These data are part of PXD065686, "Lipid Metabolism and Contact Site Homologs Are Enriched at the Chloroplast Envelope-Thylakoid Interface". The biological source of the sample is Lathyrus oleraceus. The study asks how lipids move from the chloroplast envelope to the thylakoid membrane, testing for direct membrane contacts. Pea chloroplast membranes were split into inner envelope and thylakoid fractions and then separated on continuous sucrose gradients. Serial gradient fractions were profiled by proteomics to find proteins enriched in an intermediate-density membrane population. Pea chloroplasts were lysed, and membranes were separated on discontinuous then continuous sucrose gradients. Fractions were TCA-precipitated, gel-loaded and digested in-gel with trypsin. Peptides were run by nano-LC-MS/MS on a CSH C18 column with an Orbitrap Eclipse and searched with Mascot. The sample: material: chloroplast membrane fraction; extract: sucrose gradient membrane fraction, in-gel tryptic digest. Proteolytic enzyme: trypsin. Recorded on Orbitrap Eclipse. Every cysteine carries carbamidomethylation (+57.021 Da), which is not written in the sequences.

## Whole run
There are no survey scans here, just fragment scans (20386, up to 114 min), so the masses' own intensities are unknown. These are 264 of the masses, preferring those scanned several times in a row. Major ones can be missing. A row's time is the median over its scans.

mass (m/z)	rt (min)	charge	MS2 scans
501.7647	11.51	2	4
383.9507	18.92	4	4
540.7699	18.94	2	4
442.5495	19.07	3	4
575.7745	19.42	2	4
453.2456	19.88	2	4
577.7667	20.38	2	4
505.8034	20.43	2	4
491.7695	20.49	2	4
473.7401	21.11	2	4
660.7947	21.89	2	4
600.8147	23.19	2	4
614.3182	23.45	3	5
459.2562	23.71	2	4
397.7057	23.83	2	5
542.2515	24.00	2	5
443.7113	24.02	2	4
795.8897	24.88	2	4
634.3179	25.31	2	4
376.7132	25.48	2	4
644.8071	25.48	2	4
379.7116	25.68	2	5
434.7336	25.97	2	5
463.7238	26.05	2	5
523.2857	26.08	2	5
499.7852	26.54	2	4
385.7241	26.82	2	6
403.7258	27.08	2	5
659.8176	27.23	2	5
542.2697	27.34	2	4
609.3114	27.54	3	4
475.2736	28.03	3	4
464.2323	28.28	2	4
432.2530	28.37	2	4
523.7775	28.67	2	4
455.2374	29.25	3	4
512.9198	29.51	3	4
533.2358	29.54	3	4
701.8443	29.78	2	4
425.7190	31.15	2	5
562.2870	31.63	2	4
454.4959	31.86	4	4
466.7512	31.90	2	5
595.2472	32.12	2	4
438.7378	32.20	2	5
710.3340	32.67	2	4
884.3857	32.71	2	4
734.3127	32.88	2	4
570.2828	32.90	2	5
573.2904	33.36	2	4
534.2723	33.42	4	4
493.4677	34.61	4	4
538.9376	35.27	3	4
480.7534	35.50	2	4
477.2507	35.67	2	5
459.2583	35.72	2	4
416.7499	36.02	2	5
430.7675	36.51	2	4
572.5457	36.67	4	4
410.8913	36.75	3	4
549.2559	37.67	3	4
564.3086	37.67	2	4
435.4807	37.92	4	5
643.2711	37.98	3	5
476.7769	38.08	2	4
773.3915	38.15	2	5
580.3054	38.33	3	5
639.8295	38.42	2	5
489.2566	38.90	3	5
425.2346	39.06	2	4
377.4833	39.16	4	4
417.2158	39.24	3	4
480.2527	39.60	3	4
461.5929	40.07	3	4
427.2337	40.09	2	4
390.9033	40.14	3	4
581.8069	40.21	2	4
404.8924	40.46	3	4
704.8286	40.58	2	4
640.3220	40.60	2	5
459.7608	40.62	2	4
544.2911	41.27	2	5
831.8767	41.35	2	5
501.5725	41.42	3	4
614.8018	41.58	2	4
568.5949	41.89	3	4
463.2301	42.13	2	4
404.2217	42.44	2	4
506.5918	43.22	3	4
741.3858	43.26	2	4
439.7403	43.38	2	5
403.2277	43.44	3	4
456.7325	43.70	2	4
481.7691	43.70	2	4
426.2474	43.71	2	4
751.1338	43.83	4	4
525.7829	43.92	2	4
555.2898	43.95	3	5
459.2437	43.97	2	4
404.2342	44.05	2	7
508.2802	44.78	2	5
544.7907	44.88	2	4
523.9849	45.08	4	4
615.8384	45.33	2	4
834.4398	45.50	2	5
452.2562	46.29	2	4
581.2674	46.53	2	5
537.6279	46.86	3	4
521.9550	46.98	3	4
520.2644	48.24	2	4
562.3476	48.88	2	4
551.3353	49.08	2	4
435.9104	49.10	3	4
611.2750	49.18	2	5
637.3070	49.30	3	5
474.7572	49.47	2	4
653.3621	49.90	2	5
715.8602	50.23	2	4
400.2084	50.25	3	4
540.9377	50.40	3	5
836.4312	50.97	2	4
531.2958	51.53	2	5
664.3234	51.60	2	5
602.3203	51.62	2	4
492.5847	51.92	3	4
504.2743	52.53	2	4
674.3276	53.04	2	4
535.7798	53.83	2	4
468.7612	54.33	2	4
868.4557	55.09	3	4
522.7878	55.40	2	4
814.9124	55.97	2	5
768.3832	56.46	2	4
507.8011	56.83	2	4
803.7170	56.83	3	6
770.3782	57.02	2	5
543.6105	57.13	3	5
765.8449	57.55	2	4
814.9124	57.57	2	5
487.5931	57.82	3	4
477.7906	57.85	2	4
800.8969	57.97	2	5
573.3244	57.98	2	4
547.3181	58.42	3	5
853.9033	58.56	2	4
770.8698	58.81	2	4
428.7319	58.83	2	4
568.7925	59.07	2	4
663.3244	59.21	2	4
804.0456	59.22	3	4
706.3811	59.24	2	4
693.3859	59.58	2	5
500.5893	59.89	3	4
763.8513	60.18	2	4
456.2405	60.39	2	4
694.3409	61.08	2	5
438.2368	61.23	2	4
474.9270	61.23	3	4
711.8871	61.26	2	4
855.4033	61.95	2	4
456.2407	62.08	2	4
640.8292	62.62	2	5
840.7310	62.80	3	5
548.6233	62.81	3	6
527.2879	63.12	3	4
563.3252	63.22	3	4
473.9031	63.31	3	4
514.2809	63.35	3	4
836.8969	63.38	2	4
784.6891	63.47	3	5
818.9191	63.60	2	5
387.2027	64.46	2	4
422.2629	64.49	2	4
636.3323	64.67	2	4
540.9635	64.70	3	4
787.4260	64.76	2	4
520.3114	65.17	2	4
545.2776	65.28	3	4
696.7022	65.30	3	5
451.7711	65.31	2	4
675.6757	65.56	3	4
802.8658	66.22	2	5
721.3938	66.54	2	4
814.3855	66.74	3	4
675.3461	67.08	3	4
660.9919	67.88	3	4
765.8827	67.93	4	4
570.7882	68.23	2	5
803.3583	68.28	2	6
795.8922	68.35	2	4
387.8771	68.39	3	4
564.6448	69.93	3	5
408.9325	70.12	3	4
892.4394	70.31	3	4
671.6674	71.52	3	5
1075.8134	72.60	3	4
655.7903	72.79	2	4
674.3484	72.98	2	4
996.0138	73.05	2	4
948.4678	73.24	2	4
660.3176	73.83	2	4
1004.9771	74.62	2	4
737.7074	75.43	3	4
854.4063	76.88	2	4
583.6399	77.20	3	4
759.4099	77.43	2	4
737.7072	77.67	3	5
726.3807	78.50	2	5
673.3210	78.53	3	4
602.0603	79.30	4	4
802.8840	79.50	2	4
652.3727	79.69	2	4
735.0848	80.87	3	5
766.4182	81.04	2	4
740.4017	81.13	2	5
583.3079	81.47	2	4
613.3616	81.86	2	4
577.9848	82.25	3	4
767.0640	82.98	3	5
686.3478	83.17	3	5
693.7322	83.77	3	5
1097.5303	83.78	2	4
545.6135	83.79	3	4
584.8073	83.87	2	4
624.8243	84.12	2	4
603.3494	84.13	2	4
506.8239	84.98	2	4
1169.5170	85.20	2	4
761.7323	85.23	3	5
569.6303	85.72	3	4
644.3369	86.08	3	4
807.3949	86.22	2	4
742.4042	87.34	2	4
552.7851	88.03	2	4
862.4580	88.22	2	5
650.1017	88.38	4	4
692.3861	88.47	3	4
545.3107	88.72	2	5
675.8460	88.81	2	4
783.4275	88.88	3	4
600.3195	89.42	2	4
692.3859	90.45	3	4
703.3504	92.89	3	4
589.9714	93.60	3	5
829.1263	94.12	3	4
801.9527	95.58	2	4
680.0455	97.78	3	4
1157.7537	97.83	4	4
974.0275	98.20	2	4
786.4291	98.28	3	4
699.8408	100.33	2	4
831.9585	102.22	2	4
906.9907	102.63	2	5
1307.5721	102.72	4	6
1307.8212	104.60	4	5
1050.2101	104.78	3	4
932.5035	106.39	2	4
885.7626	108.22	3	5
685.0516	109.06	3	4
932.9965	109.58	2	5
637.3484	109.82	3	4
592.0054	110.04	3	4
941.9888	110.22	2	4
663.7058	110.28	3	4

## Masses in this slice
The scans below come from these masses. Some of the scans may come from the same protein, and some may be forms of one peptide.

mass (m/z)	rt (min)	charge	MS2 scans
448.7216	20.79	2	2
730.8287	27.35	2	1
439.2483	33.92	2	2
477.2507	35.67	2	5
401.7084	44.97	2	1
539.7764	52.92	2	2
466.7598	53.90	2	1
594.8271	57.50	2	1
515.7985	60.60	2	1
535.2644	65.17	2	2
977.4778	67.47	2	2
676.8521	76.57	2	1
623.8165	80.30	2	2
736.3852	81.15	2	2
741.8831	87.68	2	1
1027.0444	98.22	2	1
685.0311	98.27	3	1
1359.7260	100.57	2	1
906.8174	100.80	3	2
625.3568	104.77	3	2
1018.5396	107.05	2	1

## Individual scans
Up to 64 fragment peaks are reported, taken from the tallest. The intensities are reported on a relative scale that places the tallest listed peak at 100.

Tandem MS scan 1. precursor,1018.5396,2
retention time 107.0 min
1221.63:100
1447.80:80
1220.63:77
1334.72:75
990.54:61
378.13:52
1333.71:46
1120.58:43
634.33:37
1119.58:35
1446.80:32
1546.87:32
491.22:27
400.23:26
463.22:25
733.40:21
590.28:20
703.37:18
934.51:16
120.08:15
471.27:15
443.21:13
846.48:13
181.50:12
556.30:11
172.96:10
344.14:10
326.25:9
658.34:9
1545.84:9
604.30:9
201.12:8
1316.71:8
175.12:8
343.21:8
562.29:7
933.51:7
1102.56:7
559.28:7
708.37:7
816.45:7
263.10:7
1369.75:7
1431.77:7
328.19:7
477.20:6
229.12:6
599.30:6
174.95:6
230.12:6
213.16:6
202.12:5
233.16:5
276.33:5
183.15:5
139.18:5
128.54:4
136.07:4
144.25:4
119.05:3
What it could be:
- FDDIVLLTEGSLVYAGPAR	0.99
Protein: Variant 2, ABC transporter G member 7 (KIW84_065945, A0A9D5AB04)
Peak identities:
120.08  imm(F)
136.07  imm(Y)
175.12  y(1)
201.12  int. SL
213.16  int. IV
229.12  int. DI
263.10  b(2)
326.25  int. IVL
328.19  int. DIV
343.21  y(3)
344.14  int. DDI
378.13  b(3)
400.23  y(4)
443.21  int. DDIV
463.22  a(4)
471.27  y(5)
491.22  b(4)
562.29  a(5)
590.28  b(5)
634.33  y(6)
703.37  b(6)
733.40  y(7)
816.45  b(7)
846.48  y(8)
933.51  y(9)
990.54  y(10)
1102.56  y(11)-NH3
1119.58  y(11)
1120.58  y(11) iso1
1220.63  y(12)
1221.63  y(12) iso1
1333.71  y(13)
1334.72  y(13) iso1
1446.80  y(14)

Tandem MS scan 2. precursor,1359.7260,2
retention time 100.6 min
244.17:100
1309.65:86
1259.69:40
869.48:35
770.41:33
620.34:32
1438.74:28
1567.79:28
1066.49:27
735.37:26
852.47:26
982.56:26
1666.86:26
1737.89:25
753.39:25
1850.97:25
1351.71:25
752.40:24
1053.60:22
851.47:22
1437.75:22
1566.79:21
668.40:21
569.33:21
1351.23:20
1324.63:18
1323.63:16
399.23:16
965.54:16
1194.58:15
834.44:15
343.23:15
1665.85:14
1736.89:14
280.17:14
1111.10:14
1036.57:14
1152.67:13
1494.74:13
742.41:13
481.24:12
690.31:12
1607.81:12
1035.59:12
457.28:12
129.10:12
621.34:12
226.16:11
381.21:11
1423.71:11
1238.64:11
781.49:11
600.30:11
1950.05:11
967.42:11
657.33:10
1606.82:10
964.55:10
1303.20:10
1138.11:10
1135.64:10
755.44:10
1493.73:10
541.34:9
What it could be:
- NSPSLTGLVLAVEKPGSFSVDYNVPK	0.99
Protein: Outer envelope pore protein 24, chloroplastic (OEP24, O49929)
Peak identities:
129.10  y(1)-H2O
226.16  y(2)-H2O
244.17  y(2)
343.23  y(3)
399.23  int. PSLT
457.28  y(4)
481.24  b(5)-H2O
569.33  int. PSLTGL
600.30  b(6)
620.34  y(5)
657.33  b(7)
735.37  y(6)
742.41  a(8)
752.40  b(8)-H2O
753.39  b(8)-NH3
770.41  b(8)
834.44  y(7)
851.47  b(9)-H2O
869.48  b(9)
964.55  b(10)-H2O
965.54  b(10)-NH3
982.56  b(10)
1035.59  b(11)-H2O
1036.57  b(11)-NH3
1053.60  b(11)
1135.64  b(12)-NH3
1152.67  b(12)
1194.58  y(11)-H2O
1309.65  y(12)
1351.23  parent-NH3(2+)
1437.75  y(13)
1438.74  y(13) iso1
1566.79  y(14)
1567.79  y(14) iso1
1665.85  y(15)
1666.86  y(15) iso1
1736.89  y(16)
1737.89  y(16) iso1

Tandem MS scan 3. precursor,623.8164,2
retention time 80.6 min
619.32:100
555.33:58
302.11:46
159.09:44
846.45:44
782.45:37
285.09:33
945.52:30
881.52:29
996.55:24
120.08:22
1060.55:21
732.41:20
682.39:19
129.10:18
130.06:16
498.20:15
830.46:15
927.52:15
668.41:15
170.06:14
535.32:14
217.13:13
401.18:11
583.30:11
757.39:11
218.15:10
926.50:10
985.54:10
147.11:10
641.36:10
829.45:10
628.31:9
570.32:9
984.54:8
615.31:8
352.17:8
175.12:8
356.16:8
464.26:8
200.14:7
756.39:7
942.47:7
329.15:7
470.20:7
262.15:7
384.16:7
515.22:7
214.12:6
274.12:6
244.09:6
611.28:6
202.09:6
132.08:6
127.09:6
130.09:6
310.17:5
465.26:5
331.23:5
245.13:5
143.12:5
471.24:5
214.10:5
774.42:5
What it could be:
- WDVNLPM[Oxidation]LSR	0.99
Protein: Protein-S-isoprenylcysteine O-methyltransferase (KIW84_044580, A0A9D4XKX7)
Peak identities:
159.09  imm(W)
175.12  y(1)
214.12  int. VN
245.13  y(2)-NH3
262.15  y(2)
274.12  a(2)
302.11  b(2)
310.17  y(5)(2+)
329.15  int. DVN
401.18  b(3)
464.26  y(8)-H2O(2+)
498.20  b(4)-NH3
515.22  b(4)
555.33  y(5)-CH4SO
611.28  b(5)-NH3
615.31  parent-NH3(2+)
619.32  y(5)
628.31  b(5)
668.41  y(6)-CH4SO
732.41  y(6)
782.45  y(7)-CH4SO
846.45  y(7)
881.52  y(8)-CH4SO
927.52  y(8)-H2O
945.52  y(8)
996.55  y(9)-CH4SO
1060.55  y(9)
Looks chimeric with: KLEQAADQGPFFGFIAK, charge 3, m/z 623.00; its peaks: y(1) 147.11, y(2) 218.15, y(3) 331.23, y(5) 535.32, b(5) 570.32, b(6) 641.36, y(6) 682.39, b(7) 756.39

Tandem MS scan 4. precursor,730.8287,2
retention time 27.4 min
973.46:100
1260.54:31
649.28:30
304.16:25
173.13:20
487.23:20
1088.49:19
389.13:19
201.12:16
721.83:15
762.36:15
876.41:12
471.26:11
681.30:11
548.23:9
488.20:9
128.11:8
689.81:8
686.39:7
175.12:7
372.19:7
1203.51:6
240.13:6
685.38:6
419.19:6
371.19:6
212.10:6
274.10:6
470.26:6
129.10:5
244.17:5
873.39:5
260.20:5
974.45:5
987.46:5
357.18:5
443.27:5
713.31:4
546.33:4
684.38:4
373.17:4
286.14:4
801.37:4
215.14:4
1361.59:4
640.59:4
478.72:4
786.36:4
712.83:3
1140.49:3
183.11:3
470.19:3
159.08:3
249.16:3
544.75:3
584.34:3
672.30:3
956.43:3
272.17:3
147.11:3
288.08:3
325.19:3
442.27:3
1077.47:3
What it could be:
- VTGDDPNLTEDER	0.99
Protein: Dual specificity protein phosphatase 4 (KIW84_064721, A0A9D5ABG6)
Peak identities:
159.08  int. TG
173.13  a(2)
175.12  y(1)
183.11  b(2)-H2O
201.12  b(2)
212.10  int. PN
215.14  int. LT
240.13  b(3)-H2O
274.10  int. TGD
288.08  int. GDD
304.16  y(2)
325.19  int. PNL
373.17  b(4)
389.13  int. TGDD
419.19  y(3)
470.19  b(5)-H2O
478.72  y(8)-NH3(2+)
487.23  y(8)(2+)
488.20  b(5)
544.75  y(9)(2+)
548.23  y(4)
649.28  y(5)
681.30  y(12)(2+)
762.36  y(6)
876.41  y(7)
956.43  y(8)-NH3
973.46  y(8)
1088.49  y(9)
1203.51  y(10)
1260.54  y(11)
1361.59  y(12)

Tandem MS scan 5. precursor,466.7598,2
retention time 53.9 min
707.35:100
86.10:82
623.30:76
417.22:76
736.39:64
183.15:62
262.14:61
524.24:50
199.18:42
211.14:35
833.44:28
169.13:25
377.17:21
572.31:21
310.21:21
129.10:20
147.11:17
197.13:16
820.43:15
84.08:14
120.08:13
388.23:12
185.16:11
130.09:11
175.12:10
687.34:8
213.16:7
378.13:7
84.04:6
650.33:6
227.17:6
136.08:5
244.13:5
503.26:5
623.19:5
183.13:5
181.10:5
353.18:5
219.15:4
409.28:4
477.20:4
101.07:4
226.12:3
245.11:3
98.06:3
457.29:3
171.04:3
What it could be:
- VPLVFDDK	0.99
Protein: Dual specificity protein phosphatase 4 (KIW84_064721, A0A9D5ABG6)
Peak identities:
84.08  imm(K-NH3)
86.10  imm(L/I)
120.08  imm(F)
129.10  y(1)-H2O
130.09  y(1)-NH3
147.11  y(1)
169.13  a(2)
183.15  int. PL-CO
185.16  int. LV-CO
197.13  b(2)
211.14  int. PL
213.16  int. LV
244.13  y(2)-H2O
245.11  y(2)-NH3
262.14  y(2)
310.21  b(3)
377.17  y(3)
378.13  int. FDD
409.28  b(4)
417.22  y(7)(2+)
477.20  int. VFDD
524.24  y(4)
572.31  int. PLVFD
623.30  y(5)
687.34  int. PLVFDD
736.39  y(6)
833.44  y(7)
Looks chimeric with: IIGFDNVR, charge 2, m/z 467.26; its peaks: y(1) 175.12, b(2) 227.17, y(3) 388.23, y(4) 503.26, y(5) 650.33, y(6) 707.35, y(7) 820.43

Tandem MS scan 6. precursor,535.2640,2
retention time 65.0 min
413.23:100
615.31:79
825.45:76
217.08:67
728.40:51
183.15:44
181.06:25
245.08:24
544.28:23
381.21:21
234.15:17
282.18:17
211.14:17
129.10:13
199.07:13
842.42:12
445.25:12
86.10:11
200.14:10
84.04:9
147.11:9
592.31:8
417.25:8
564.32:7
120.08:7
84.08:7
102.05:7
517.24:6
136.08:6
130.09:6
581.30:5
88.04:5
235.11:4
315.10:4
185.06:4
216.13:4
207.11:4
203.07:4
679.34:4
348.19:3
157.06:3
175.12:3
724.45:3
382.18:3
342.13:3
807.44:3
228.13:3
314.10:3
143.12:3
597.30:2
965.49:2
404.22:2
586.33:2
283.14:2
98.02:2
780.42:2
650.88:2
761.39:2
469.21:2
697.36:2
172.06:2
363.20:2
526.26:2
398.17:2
What it could be:
- DEPLAYFSK	0.99
Protein: Variant 2, ABC transporter G member 7 (KIW84_065945, A0A9D5AB04)
Peak identities:
84.04  imm(E-H2O)
84.08  imm(K-NH3)
86.10  imm(L/I)
88.04  a(1)
102.05  imm(E)
120.08  imm(F)
129.10  y(1)-H2O
130.09  y(1)-NH3
136.08  imm(Y)
147.11  y(1)
183.15  int. PL-CO
207.11  int. AY-CO
211.14  int. PL
216.13  y(2)-H2O
217.08  a(2)
234.15  y(2)
235.11  int. AY
245.08  b(2)
282.18  int. PLA
342.13  b(3)
348.19  int. LAY
363.20  y(3)-H2O
381.21  y(3)
382.18  int. AYF
398.17  int. YFS
404.22  y(7)-H2O(2+)
413.23  y(7)(2+)
445.25  int. PLAY
469.21  int. AYFS
526.26  parent-H2O(2+)
544.28  y(4)
592.31  int. PLAYF
597.30  y(5)-H2O
615.31  y(5)
679.34  int. PLAYFS
728.40  y(6)
807.44  y(7)-H2O
825.45  y(7)

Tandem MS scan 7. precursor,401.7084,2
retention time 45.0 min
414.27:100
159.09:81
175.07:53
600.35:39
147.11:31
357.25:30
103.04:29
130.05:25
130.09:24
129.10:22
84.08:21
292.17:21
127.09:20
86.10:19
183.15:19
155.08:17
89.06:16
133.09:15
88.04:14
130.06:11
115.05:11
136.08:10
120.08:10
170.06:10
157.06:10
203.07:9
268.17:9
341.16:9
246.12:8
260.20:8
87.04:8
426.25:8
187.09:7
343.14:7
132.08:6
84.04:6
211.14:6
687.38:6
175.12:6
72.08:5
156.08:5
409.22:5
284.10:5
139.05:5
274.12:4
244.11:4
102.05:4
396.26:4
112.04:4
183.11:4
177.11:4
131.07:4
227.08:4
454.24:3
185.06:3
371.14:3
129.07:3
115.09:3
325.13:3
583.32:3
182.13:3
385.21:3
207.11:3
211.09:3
What it could be:
- DSWGPLK	0.99
Protein: Protein DETOXIFICATION (KIW84_074202, A0A9D4ZY97)
Peak identities:
84.08  imm(K-NH3)
86.10  imm(L/I)
88.04  a(1)
127.09  int. GP-CO
129.10  y(1)-H2O
130.09  y(1)-NH3
147.11  y(1)
155.08  int. GP
159.09  imm(W)
175.07  a(2)
183.15  int. PL-CO
185.06  b(2)-H2O
203.07  b(2)
211.14  int. PL
244.11  int. WG
246.12  int. SW-CO
260.20  y(2)
268.17  int. GPL
274.12  int. SW
292.17  y(5)-NH3(2+)
341.16  int. WGP
357.25  y(3)
371.14  b(3)-H2O
396.26  y(4)-H2O
414.27  y(4)
454.24  int. WGPL
583.32  y(5)-NH3
600.35  y(5)
687.38  y(6)

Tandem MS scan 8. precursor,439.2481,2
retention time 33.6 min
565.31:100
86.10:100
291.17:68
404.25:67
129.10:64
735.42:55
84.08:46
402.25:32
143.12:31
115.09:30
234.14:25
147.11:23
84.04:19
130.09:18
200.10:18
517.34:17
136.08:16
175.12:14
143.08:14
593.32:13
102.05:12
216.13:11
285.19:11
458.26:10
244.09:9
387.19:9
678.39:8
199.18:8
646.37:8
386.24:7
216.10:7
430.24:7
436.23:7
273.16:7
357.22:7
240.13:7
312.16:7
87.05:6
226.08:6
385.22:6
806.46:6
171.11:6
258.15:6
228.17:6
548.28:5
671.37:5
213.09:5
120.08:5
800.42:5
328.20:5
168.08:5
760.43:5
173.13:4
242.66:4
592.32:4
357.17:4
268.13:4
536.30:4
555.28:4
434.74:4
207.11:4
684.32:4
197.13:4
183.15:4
What it could be:
- AAGIYGGLR	0.99
Protein: glutamate N-acetyltransferase (KIW84_061833, A0A9D4W3I3)
Peak identities:
86.10  imm(L/I)
115.09  a(2)
136.08  imm(Y)
143.08  b(2)
175.12  y(1)
200.10  b(3)
328.20  y(3)-NH3
385.22  y(4)-NH3
402.25  y(4)
430.24  parent-H2O(2+)
548.28  y(5)-NH3
565.31  y(5)
678.39  y(6)
735.42  y(7)
806.46  y(8)
Looks chimeric with: VKETVNEIIGSK, charge 3, m/z 439.59; its peaks: y(1) 147.11, b(2) 228.17, y(2) 234.14, y(3) 291.17, b(3) 357.22, y(4) 404.25, b(4) 458.26, y(5) 517.34, y(6) 646.37, b(6) 671.37, b(7) 800.42

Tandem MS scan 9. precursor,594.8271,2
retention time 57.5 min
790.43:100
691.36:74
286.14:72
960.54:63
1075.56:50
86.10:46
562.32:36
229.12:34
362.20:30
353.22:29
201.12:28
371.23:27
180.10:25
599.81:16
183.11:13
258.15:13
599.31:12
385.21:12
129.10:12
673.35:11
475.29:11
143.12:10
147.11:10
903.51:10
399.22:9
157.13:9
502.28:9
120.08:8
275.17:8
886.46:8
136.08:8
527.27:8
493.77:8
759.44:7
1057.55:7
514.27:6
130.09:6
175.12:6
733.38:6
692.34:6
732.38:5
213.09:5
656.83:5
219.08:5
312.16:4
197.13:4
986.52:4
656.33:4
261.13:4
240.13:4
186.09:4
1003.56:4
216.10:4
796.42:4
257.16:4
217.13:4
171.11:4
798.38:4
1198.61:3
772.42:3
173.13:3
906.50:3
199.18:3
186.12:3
What it could be:
- IN[Deamidated]GLVESLSQK	0.99
Protein: Variant 2, ABC transporter G member 7 (KIW84_065945, A0A9D5AB04)
Peak identities:
86.10  imm(L/I)
129.10  y(1)-H2O
130.09  y(1)-NH3
143.12  int. GL-CO
147.11  y(1)
171.11  int. GL
201.12  a(2)
216.10  int. SQ
229.12  b(2)
257.16  y(2)-H2O
258.15  a(3)
275.17  y(2)
286.14  b(3)
362.20  y(3)
371.23  a(4)
385.21  int. N[Deamidated]GLV
399.22  b(4)
475.29  y(4)
562.32  y(5)
673.35  y(6)-H2O
691.36  y(6)
772.42  y(7)-H2O
790.43  y(7)
903.51  y(8)
960.54  y(9)
1057.55  y(10)-H2O
1075.56  y(10)

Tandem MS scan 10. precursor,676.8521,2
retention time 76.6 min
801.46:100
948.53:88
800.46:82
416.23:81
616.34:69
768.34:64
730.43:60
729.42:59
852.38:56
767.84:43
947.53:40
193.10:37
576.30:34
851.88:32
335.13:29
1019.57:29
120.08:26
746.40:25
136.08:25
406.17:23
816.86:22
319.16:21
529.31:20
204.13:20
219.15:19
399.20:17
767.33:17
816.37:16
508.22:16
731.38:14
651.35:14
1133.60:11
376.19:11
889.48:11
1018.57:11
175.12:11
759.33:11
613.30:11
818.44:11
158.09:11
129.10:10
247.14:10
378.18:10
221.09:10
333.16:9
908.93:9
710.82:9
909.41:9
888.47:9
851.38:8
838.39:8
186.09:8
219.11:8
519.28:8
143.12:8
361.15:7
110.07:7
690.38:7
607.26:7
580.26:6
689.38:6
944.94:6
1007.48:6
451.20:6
What it could be:
- GYNAFALSIPSGR	0.99
Protein: a variant or close relative of Protein DETOXIFICATION (KIW84_074202, A0A9D4ZY97)
Peak identities:
120.08  imm(F)
136.08  imm(Y)
158.09  y(1)-NH3
175.12  y(1)
193.10  a(2)
221.09  b(2)
333.16  int. NAF
335.13  b(3)
378.18  a(4)
399.20  y(4)-NH3
406.17  b(4)
416.23  y(4)
529.31  y(5)
616.34  y(6)
729.42  y(7)
800.46  y(8)
947.53  y(9)
1018.57  y(10)

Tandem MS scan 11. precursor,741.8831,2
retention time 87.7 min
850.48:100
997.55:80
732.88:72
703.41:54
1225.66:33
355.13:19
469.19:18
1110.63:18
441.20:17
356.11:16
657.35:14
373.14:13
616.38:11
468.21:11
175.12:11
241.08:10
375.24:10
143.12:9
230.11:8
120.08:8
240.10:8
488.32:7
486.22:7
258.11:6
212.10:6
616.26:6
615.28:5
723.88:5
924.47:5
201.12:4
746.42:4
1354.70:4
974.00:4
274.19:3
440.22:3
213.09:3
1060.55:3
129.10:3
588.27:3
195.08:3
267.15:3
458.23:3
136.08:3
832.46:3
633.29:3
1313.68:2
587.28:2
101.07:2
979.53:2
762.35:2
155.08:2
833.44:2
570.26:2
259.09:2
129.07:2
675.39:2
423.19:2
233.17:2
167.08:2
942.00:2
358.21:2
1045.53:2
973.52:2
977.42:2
What it could be:
- QEDLFFSQLTVR	0.99
Protein: Variant 2, ABC transporter G member 7 (KIW84_065945, A0A9D5AB04)
Peak identities:
101.07  a(1)
120.08  imm(F)
175.12  y(1)
201.12  int. TV
230.11  a(2)
240.10  b(2)-H2O
241.08  b(2)-NH3
258.11  b(2)
274.19  y(2)
355.13  b(3)-H2O
356.11  b(3)-NH3
358.21  y(3)-NH3
373.14  b(3)
375.24  y(3)
458.23  a(4)
468.21  b(4)-H2O
469.19  b(4)-NH3
486.22  b(4)
488.32  y(4)
615.28  b(5)-H2O
616.26  b(5)-NH3
616.38  y(5)
633.29  b(5)
703.41  y(6)
732.88  parent-H2O(2+)
762.35  b(6)-H2O
832.46  y(7)-H2O
850.48  y(7)
979.53  y(8)-H2O
997.55  y(8)
1110.63  y(9)
1225.66  y(10)
1354.70  y(11)

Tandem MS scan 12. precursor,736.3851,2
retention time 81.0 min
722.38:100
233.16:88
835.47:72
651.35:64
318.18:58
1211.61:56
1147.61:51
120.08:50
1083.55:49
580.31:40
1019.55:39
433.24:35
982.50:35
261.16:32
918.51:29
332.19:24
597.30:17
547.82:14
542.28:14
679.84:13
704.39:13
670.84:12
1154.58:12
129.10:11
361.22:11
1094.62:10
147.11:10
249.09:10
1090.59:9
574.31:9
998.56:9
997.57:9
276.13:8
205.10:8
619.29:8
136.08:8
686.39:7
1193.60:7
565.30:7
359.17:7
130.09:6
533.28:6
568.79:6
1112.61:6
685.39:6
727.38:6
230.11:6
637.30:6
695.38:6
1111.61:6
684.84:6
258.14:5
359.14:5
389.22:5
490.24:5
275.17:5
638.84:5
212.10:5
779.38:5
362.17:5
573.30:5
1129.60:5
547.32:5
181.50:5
What it could be:
- LFGATM[Oxidation]LAAFTGQK	0.99
Protein: Protein DETOXIFICATION (KIW84_074202, A0A9D4ZY97)
Peak identities:
120.08  imm(F)
129.10  y(1)-H2O
130.09  y(1)-NH3
147.11  y(1)
205.10  int. FG
212.10  int. GAT-H2O
230.11  int. GAT
233.16  a(2)
249.09  int. TM[Oxidation]
258.14  y(2)-NH3
261.16  b(2)
275.17  y(2)
276.13  int. FGA
318.18  b(3)
332.19  y(3)
361.22  a(4)
362.17  int. TM[Oxidation]L
389.22  b(4)
433.24  y(4)
533.28  y(10)-H2O(2+)
542.28  y(10)(2+)
568.79  y(11)-H2O(2+)
573.30  b(6)-CH4SO
580.31  y(5)
597.30  y(12)-H2O(2+)
619.29  b(6)-H2O
637.30  b(6)
651.35  y(6)
670.84  y(13)-H2O(2+)
679.84  y(13)(2+)
686.39  b(7)-CH4SO
704.39  parent-CH4SO(2+)
722.38  y(7)
727.38  parent-H2O(2+)
835.47  y(8)
918.51  y(9)-CH4SO
982.50  y(9)
1019.55  y(10)-CH4SO
1083.55  y(10)
1090.59  y(11)-CH4SO
1147.61  y(12)-CH4SO
1154.58  y(11)
1193.60  y(12)-H2O
1211.61  y(12)

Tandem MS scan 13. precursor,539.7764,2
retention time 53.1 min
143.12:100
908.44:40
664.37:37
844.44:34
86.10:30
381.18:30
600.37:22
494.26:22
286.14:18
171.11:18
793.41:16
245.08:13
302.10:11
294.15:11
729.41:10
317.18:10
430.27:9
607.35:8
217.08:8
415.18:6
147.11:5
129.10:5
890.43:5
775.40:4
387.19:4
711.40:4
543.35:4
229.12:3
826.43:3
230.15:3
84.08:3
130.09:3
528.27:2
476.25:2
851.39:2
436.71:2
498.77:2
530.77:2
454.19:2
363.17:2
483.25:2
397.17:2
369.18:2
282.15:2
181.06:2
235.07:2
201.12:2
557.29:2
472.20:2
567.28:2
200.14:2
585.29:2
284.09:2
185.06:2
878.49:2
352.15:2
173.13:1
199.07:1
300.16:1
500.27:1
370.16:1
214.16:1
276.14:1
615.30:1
What it could be:
- GLDEGLLSM[Oxidation]K	0.99
Protein: peptidylprolyl isomerase (KIW84_075613, A0A9D4VVT5)
Peak identities:
84.08  imm(K-NH3)
86.10  imm(L/I)
129.10  y(1)-H2O
130.09  y(1)-NH3
143.12  a(2)
147.11  y(1)
171.11  b(2)
173.13  int. LS-CO
201.12  int. LS
217.08  int. DE-CO
229.12  int. LD
230.15  y(2)-CH4SO
235.07  int. SM[Oxidation]
245.08  int. DE
276.14  y(2)-H2O
282.15  int. EGL-H2O
284.09  int. DEG-H2O
286.14  b(3)
294.15  y(2)
300.16  int. EGL
302.10  int. DEG
317.18  y(3)-CH4SO
363.17  y(3)-H2O
381.18  y(3)
387.19  a(4)
397.17  b(4)-H2O
415.18  b(4)
430.27  y(4)-CH4SO
454.19  b(5)-H2O
472.20  b(5)
476.25  y(4)-H2O
494.26  y(4)
530.77  parent-H2O(2+)
543.35  y(5)-CH4SO
557.29  a(6)
567.28  b(6)-H2O
585.29  b(6)
600.37  y(6)-CH4SO
607.35  y(5)
664.37  y(6)
729.41  y(7)-CH4SO
775.40  y(7)-H2O
793.41  y(7)
844.44  y(8)-CH4SO
890.43  y(8)-H2O
908.44  y(8)

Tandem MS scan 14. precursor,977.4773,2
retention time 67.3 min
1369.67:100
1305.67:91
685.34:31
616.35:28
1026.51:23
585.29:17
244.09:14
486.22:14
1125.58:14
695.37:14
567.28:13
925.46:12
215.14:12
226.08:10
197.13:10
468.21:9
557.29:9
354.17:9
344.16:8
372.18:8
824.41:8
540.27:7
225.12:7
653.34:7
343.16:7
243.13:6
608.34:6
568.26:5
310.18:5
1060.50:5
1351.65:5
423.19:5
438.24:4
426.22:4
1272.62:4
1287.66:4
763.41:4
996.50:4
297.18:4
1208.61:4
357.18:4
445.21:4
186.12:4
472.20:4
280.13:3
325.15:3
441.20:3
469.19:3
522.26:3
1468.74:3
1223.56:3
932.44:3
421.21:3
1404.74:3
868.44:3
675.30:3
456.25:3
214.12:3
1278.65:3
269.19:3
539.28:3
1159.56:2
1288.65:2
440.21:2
What it could be:
- ELENVPM[Oxidation]VTTESGLQYK	0.99
Protein: peptidylprolyl isomerase (KIW84_075613, A0A9D4VVT5)
Peak identities:
186.12  int. NV-CO
197.13  int. VP
214.12  int. NV
215.14  a(2)
225.12  b(2)-H2O
226.08  int. EN-H2O
243.13  b(2)
244.09  int. EN
310.18  y(2)
325.15  int. ENV-H2O
343.16  int. ENV
344.16  int. VPM[Oxidation]
354.17  b(3)-H2O
357.18  int. LEN
372.18  b(3)
421.21  y(3)-NH3
438.24  y(3)
440.21  int. ENVP
445.21  int. PM[Oxidation]VT
456.25  int. LENV
468.21  b(4)-H2O
469.19  b(4)-NH3
486.22  b(4)
557.29  a(5)
567.28  b(5)-H2O
568.26  b(5)-NH3
585.29  b(5)
608.34  y(5)
653.34  y(12)-CH4SO(2+)
675.30  int. PM[Oxidation]VTTE
685.34  y(12)(2+)
695.37  y(6)
824.41  y(7)
925.46  y(8)
1026.51  y(9)
1125.58  y(10)
1208.61  y(11)-CH4SO
1272.62  y(11)
1305.67  y(12)-CH4SO
1351.65  y(12)-H2O
1369.67  y(12)
1404.74  y(13)-CH4SO
1468.74  y(13)

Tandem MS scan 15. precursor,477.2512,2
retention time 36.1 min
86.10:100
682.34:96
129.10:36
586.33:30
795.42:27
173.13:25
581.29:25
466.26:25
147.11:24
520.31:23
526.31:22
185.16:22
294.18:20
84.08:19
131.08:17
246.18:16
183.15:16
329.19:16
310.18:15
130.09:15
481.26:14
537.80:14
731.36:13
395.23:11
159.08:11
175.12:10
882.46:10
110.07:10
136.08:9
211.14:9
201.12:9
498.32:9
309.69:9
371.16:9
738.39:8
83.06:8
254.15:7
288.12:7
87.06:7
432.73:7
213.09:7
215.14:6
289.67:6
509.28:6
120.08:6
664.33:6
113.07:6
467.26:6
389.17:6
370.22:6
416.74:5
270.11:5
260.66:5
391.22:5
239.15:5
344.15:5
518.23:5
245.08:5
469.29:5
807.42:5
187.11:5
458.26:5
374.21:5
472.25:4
What it could be:
- ASITDATFK	0.99
Protein: Outer envelope pore protein 24, chloroplastic (OEP24, O49929)
Peak identities:
84.08  imm(K-NH3)
86.10  imm(L/I)
120.08  imm(F)
129.10  y(1)-H2O
130.09  y(1)-NH3
131.08  a(2)
147.11  y(1)
159.08  b(2)
173.13  int. SI-CO
201.12  int. SI
215.14  int. IT
254.15  b(3)-H2O
270.11  int. TDA-H2O
288.12  int. TDA
294.18  y(2)
389.17  int. TDAT
395.23  y(3)
432.73  y(8)-H2O(2+)
466.26  y(4)
581.29  y(5)
664.33  y(6)-H2O
682.34  y(6)
795.42  y(7)
882.46  y(8)

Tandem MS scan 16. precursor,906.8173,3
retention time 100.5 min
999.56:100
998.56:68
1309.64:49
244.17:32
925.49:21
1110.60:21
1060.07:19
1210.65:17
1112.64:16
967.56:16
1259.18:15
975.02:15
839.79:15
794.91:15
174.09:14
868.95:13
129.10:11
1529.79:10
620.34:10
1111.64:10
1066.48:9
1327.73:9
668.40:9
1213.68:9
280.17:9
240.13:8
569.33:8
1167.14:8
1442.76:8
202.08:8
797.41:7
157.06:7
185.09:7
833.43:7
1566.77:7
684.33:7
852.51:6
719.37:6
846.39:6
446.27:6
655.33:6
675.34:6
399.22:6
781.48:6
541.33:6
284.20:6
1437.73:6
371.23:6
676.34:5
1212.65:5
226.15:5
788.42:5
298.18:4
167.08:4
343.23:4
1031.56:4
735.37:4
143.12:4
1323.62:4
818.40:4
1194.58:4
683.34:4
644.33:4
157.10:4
The same neutral mass as scan 2, at another charge and at about the same time. The peaks in common include scan 2's y(2), y(3), y(5), y(6), y(12), y(13) and y(14).
What it could be:
- NSPSLTGLVLAVEKPGSFSVDYNVPK	0.99
Protein: Outer envelope pore protein 24, chloroplastic (OEP24, O49929)
Peak identities:
129.10  y(1)-H2O
174.09  a(2)
202.08  b(2)
226.15  y(2)-H2O
244.17  y(2)
280.17  int. PSL-H2O
298.18  int. PSL
343.23  y(3)
399.22  int. PSLT
569.33  int. PSLTGL
620.34  y(5)
655.33  y(12)(2+)
719.37  y(13)(2+)
735.37  y(6)
833.43  y(15)(2+)
839.79  y(24)(3+)
868.95  y(16)(2+)
925.49  y(17)(2+)
975.02  y(18)(2+)
1031.56  y(19)(2+)
1060.07  y(20)(2+)
1110.60  y(21)(2+)
1167.14  y(22)(2+)
1194.58  y(11)-H2O
1210.65  y(23)(2+)
1259.18  y(24)(2+)
1309.64  y(12)
1437.73  y(13)
1566.77  y(14)
Looks chimeric with: GLLSDNTLPLLNDSALR, charge 2, m/z 906.50; its peaks: b(3) 284.20, b(4) 371.23, y(4) 446.27, y(6) 675.34, y(7) 788.42, y(9) 998.56, y(10) 1111.64

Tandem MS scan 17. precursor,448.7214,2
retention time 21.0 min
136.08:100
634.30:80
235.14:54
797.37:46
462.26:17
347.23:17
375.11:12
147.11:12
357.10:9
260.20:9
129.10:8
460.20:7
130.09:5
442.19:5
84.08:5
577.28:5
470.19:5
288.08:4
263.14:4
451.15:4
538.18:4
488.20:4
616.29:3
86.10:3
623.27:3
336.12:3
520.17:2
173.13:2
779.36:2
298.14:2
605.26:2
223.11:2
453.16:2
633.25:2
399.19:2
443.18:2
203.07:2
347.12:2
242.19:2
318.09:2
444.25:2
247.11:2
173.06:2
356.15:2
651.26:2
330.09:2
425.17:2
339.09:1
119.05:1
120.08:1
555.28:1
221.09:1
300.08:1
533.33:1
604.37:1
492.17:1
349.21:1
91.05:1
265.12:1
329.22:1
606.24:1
What it could be:
- VYGDDSLK	0.99
Protein: Outer envelope pore protein 24, chloroplastic (OEP24, O49929)
Peak identities:
84.08  imm(K-NH3)
86.10  imm(L/I)
129.10  y(1)-H2O
130.09  y(1)-NH3
136.08  imm(Y)
147.11  y(1)
173.06  int. GD
203.07  int. DS
221.09  int. YG
235.14  a(2)
242.19  y(2)-H2O
260.20  y(2)
263.14  b(2)
288.08  int. GDD
300.08  int. DDS-H2O
318.09  int. DDS
329.22  y(3)-H2O
336.12  int. YGD
347.23  y(3)
375.11  int. GDDS
399.19  y(7)(2+)
444.25  y(4)-H2O
451.15  int. YGDD
462.26  y(4)
577.28  y(5)
616.29  y(6)-H2O
634.30  y(6)
779.36  y(7)-H2O
797.37  y(7)

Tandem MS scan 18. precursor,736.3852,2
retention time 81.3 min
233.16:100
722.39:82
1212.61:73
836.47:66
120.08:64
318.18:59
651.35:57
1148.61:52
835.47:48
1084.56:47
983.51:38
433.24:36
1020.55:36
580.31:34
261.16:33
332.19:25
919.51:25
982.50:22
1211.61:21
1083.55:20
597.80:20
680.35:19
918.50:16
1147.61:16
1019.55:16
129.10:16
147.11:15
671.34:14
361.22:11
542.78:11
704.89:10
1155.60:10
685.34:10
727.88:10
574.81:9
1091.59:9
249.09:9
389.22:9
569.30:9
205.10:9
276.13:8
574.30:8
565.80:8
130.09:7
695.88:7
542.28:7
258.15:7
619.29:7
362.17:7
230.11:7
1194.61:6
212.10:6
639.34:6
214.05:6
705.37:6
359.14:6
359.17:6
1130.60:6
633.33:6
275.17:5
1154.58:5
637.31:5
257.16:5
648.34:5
The same precursor as scan 12 and at about the same time. Recurring here: that scan's y(5), y(6), y(7), y(8), y(9), y(10), y(10)(2+) and y(12).
What it could be:
- LFGATM[Oxidation]LAAFTGQK	0.99
Protein: Protein DETOXIFICATION (KIW84_074202, A0A9D4ZY97)
Peak identities:
120.08  imm(F)
129.10  y(1)-H2O
130.09  y(1)-NH3
147.11  y(1)
205.10  int. FG
212.10  int. GAT-H2O
230.11  int. GAT
233.16  a(2)
249.09  int. TM[Oxidation]
257.16  y(2)-H2O
258.15  y(2)-NH3
261.16  b(2)
275.17  y(2)
276.13  int. FGA
318.18  b(3)
332.19  y(3)
361.22  a(4)
362.17  int. TM[Oxidation]L
389.22  b(4)
433.24  y(4)
542.28  y(10)(2+)
580.31  y(5)
619.29  b(6)-H2O
637.31  b(6)
651.35  y(6)
722.39  y(7)
727.88  parent-NH3(2+)
835.47  y(8)
918.50  y(9)-CH4SO
982.50  y(9)
1019.55  y(10)-CH4SO
1083.55  y(10)
1147.61  y(12)-CH4SO
1211.61  y(12)

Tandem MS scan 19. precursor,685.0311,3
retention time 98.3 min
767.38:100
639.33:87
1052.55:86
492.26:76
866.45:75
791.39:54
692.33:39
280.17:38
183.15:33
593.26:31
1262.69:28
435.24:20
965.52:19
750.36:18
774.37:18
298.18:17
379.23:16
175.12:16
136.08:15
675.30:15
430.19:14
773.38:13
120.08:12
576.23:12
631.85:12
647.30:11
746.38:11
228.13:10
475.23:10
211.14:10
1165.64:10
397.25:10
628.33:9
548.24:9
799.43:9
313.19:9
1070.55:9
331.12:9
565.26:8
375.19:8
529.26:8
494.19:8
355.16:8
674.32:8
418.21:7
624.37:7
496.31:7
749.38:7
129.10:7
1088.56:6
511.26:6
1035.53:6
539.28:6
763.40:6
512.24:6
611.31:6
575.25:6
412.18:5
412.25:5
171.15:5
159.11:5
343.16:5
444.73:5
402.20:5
What it could be:
- YSENVVVPISVVQFGPYR	0.99
Protein: Protein-S-isoprenylcysteine O-methyltransferase (KIW84_044580, A0A9D4XKX7)
Peak identities:
120.08  imm(F)
136.08  imm(Y)
175.12  y(1)
183.15  int. PI-CO
211.14  int. PI
228.13  int. VQ
280.17  int. PIS-H2O
298.18  int. PIS
313.19  int. NVV
331.12  int. SEN
343.16  int. ENV
397.25  int. VPIS
412.25  int. NVVV
418.21  y(3)-NH3
430.19  int. SENV
435.24  y(3)
475.23  y(4)-NH3
492.26  y(4)
494.19  b(4)
496.31  int. PISVV
565.26  a(5)
575.25  b(5)-H2O
576.23  b(5)-NH3
593.26  b(5)
624.37  int. PISVVQ
631.85  y(11)(2+)
639.33  y(5)
674.32  b(6)-H2O
675.30  b(6)-NH3
692.33  b(6)
750.36  y(6)-NH3
763.40  a(7)
767.38  y(6)
773.38  b(7)-H2O
774.37  b(7)-NH3
791.39  b(7)
866.45  y(7)
965.52  y(8)
1035.53  y(9)-NH3
1052.55  y(9)
1070.55  b(10)-H2O
1088.56  b(10)
1165.64  y(10)
1262.69  y(11)

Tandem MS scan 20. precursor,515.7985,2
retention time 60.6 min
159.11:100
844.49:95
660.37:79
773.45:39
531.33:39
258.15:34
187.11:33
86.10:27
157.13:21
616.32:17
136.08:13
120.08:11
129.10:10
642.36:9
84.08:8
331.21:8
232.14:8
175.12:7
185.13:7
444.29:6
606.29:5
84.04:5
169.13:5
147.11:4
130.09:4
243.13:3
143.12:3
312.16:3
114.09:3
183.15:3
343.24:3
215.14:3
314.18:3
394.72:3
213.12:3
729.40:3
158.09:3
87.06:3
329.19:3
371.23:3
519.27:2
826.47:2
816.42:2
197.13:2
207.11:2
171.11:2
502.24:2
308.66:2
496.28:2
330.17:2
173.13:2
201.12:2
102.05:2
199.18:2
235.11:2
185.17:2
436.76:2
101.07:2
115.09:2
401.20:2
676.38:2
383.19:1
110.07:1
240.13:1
What it could be:
- SVAIESLVGR	0.99
Protein: glutamate N-acetyltransferase (KIW84_061833, A0A9D4W3I3)
Peak identities:
84.04  imm(E-H2O)
86.10  imm(L/I)
102.05  imm(E)
143.12  int. VA-CO
157.13  int. AI-CO
158.09  y(1)-NH3
159.11  a(2)
171.11  int. VA
173.13  int. SL-CO
175.12  y(1)
185.13  int. AI
187.11  b(2)
201.12  int. SL
215.14  int. IE-CO
232.14  y(2)
240.13  b(3)-H2O
243.13  int. IE
258.15  b(3)
312.16  int. IES-H2O
330.17  int. IES
331.21  y(3)
343.24  a(4)
371.23  b(4)
401.20  int. AIES
444.29  y(4)
531.33  y(5)
642.36  y(6)-H2O
660.37  y(6)
773.45  y(7)
826.47  y(8)-H2O
844.49  y(8)

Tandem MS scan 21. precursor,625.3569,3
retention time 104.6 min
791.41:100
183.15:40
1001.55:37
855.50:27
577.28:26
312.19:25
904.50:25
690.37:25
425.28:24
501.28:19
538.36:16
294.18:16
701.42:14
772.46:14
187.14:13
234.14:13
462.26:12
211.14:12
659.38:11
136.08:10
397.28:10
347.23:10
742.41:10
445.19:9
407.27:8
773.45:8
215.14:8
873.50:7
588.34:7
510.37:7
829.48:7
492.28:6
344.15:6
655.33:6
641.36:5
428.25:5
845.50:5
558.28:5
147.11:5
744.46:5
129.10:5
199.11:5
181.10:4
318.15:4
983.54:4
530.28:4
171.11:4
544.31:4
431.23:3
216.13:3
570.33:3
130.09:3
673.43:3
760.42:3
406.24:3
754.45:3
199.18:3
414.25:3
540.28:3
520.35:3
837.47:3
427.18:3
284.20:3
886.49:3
What it could be:
- LPTIIYATPITLDDLSK	0.99
Protein: Variant 2, ABC transporter G member 7 (KIW84_065945, A0A9D5AB04)
Peak identities:
129.10  y(1)-H2O
130.09  y(1)-NH3
136.08  imm(Y)
147.11  y(1)
171.11  int. PT-CO
181.10  int. PT-H2O
183.15  a(2)
187.14  int. TI-CO
199.11  int. PT
211.14  b(2)
215.14  int. TI
216.13  y(2)-H2O
234.14  y(2)
284.20  a(3)
294.18  b(3)-H2O
312.19  b(3)
344.15  int. LDD
347.23  y(3)
397.28  a(4)
407.27  b(4)-H2O
425.28  b(4)
445.19  int. TLDD
462.26  y(4)
492.28  y(9)-H2O(2+)
501.28  y(9)(2+)
510.37  a(5)
520.35  b(5)-H2O
538.36  b(5)
577.28  y(5)
588.34  int. PTIIY
655.33  int. PITLDD
659.38  int. PTIIYA
673.43  a(6)
690.37  y(6)
701.42  b(6)
754.45  b(7)-H2O
772.46  b(7)
791.41  y(7)
855.50  b(8)-H2O
873.50  b(8)
886.49  y(8)-H2O
904.50  y(8)
983.54  y(9)-H2O
1001.55  y(9)

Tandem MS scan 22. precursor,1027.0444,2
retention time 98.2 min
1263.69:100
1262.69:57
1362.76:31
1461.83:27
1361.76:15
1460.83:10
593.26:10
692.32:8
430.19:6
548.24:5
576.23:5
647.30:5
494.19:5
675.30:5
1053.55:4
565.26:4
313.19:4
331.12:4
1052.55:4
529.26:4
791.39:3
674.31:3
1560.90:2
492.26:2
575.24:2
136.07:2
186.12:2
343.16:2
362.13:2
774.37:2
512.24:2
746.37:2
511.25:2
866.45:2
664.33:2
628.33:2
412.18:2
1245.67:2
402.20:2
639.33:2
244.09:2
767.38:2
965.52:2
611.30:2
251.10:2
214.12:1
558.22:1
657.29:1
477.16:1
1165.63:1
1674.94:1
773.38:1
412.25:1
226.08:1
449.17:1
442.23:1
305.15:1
The same neutral mass as scan 19, at another charge and at about the same time. Shared peaks include that scan's y(4), y(5), y(6), y(7), y(8), y(9), y(10) and y(11).
What it could be:
- YSENVVVPISVVQFGPYR	0.99
Protein: Protein-S-isoprenylcysteine O-methyltransferase (KIW84_044580, A0A9D4XKX7)
Peak identities:
136.07  imm(Y)
251.10  b(2)
313.19  int. NVV
331.12  int. SEN
343.16  int. ENV
362.13  b(3)-H2O
412.25  int. NVVV
430.19  int. SENV
442.23  int. ENVV
477.16  b(4)-NH3
492.26  y(4)
494.19  b(4)
565.26  a(5)
575.24  b(5)-H2O
576.23  b(5)-NH3
593.26  b(5)
639.33  y(5)
664.33  a(6)
674.31  b(6)-H2O
675.30  b(6)-NH3
692.32  b(6)
767.38  y(6)
773.38  b(7)-H2O
774.37  b(7)-NH3
791.39  b(7)
866.45  y(7)
965.52  y(8)
1052.55  y(9)
1053.55  y(9) iso1
1165.63  y(10)
1262.69  y(11)
1361.76  y(12)
1460.83  y(13)

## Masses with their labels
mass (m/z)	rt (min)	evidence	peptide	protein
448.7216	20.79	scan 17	VYGDDSLK	OEP24
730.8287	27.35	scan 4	VTGDDPNLTEDER	Dual specificity protein phosphatase 4 (A0A9D5ABG6)
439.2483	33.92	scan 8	AAGIYGGLR	glutamate N-acetyltransferase (A0A9D4W3I3)
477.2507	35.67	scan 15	ASITDATFK	OEP24
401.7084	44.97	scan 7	DSWGPLK	Protein DETOXIFICATION (A0A9D4ZY97)
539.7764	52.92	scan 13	GLDEGLLSM[Oxidation]K	peptidylprolyl isomerase (A0A9D4VVT5)
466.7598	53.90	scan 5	VPLVFDDK	Dual specificity protein phosphatase 4 (A0A9D5ABG6)
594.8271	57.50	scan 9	IN[Deamidated]GLVESLSQK	Variant 2, ABC transporter G member 7 (A0A9D5AB04)
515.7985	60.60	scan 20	SVAIESLVGR	glutamate N-acetyltransferase (A0A9D4W3I3)
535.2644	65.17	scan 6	DEPLAYFSK	Variant 2, ABC transporter G member 7 (A0A9D5AB04)
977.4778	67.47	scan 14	ELENVPM[Oxidation]VTTESGLQYK	peptidylprolyl isomerase (A0A9D4VVT5)
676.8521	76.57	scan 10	GYNAFALSIPSGR	a variant or close relative of Protein DETOXIFICATION (A0A9D4ZY97)
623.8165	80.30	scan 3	WDVNLPM[Oxidation]LSR	Protein-S-isoprenylcysteine O-methyltransferase (A0A9D4XKX7)
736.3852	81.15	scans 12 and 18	LFGATM[Oxidation]LAAFTGQK	Protein DETOXIFICATION (A0A9D4ZY97)
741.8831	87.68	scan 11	QEDLFFSQLTVR	Variant 2, ABC transporter G member 7 (A0A9D5AB04)
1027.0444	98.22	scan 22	YSENVVVPISVVQFGPYR	Protein-S-isoprenylcysteine O-methyltransferase (A0A9D4XKX7)
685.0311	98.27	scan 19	YSENVVVPISVVQFGPYR	Protein-S-isoprenylcysteine O-methyltransferase (A0A9D4XKX7)
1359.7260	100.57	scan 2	NSPSLTGLVLAVEKPGSFSVDYNVPK	OEP24
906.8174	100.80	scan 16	NSPSLTGLVLAVEKPGSFSVDYNVPK	OEP24
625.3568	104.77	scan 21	LPTIIYATPITLDDLSK	Variant 2, ABC transporter G member 7 (A0A9D5AB04)
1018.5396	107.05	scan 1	FDDIVLLTEGSLVYAGPAR	Variant 2, ABC transporter G member 7 (A0A9D5AB04)

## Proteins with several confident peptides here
- Scans 1, 6, 9, 11 and 21: 5 peptides of Variant 2, ABC transporter G member 7 (KIW84_065945, A0A9D5AB04). These scans cover residues 248-259, 375-402 and 438-465 of its 818 residues.
- Scans 2, 15, 16 and 17: 3 peptides of Outer envelope pore protein 24, chloroplastic (OEP24, O49929). These scans cover residues 32-66 and 155-162 of its 213 residues.
- Scans 3, 19 and 22: 2 peptides of Protein-S-isoprenylcysteine O-methyltransferase (KIW84_044580, A0A9D4XKX7). These scans cover residues 249-258 and 312-329 of its 412 residues.
- Scans 4 and 5: 2 peptides of Dual specificity protein phosphatase 4 (KIW84_064721, A0A9D5ABG6). These scans cover residues 288-295 and 358-370 of its 385 residues.
- Scans 7, 10, 12 and 18: 3 peptides of Protein DETOXIFICATION (KIW84_074202, A0A9D4ZY97) or of its close relatives.
- Scans 8 and 20: 2 peptides of glutamate N-acetyltransferase (KIW84_061833, A0A9D4W3I3). These scans cover residues 107-115 and 252-261 of its 501 residues.
- Scans 13 and 14: 2 peptides of peptidylprolyl isomerase (KIW84_075613, A0A9D4VVT5). These scans cover residues 104-120 and 172-181 of its 232 residues.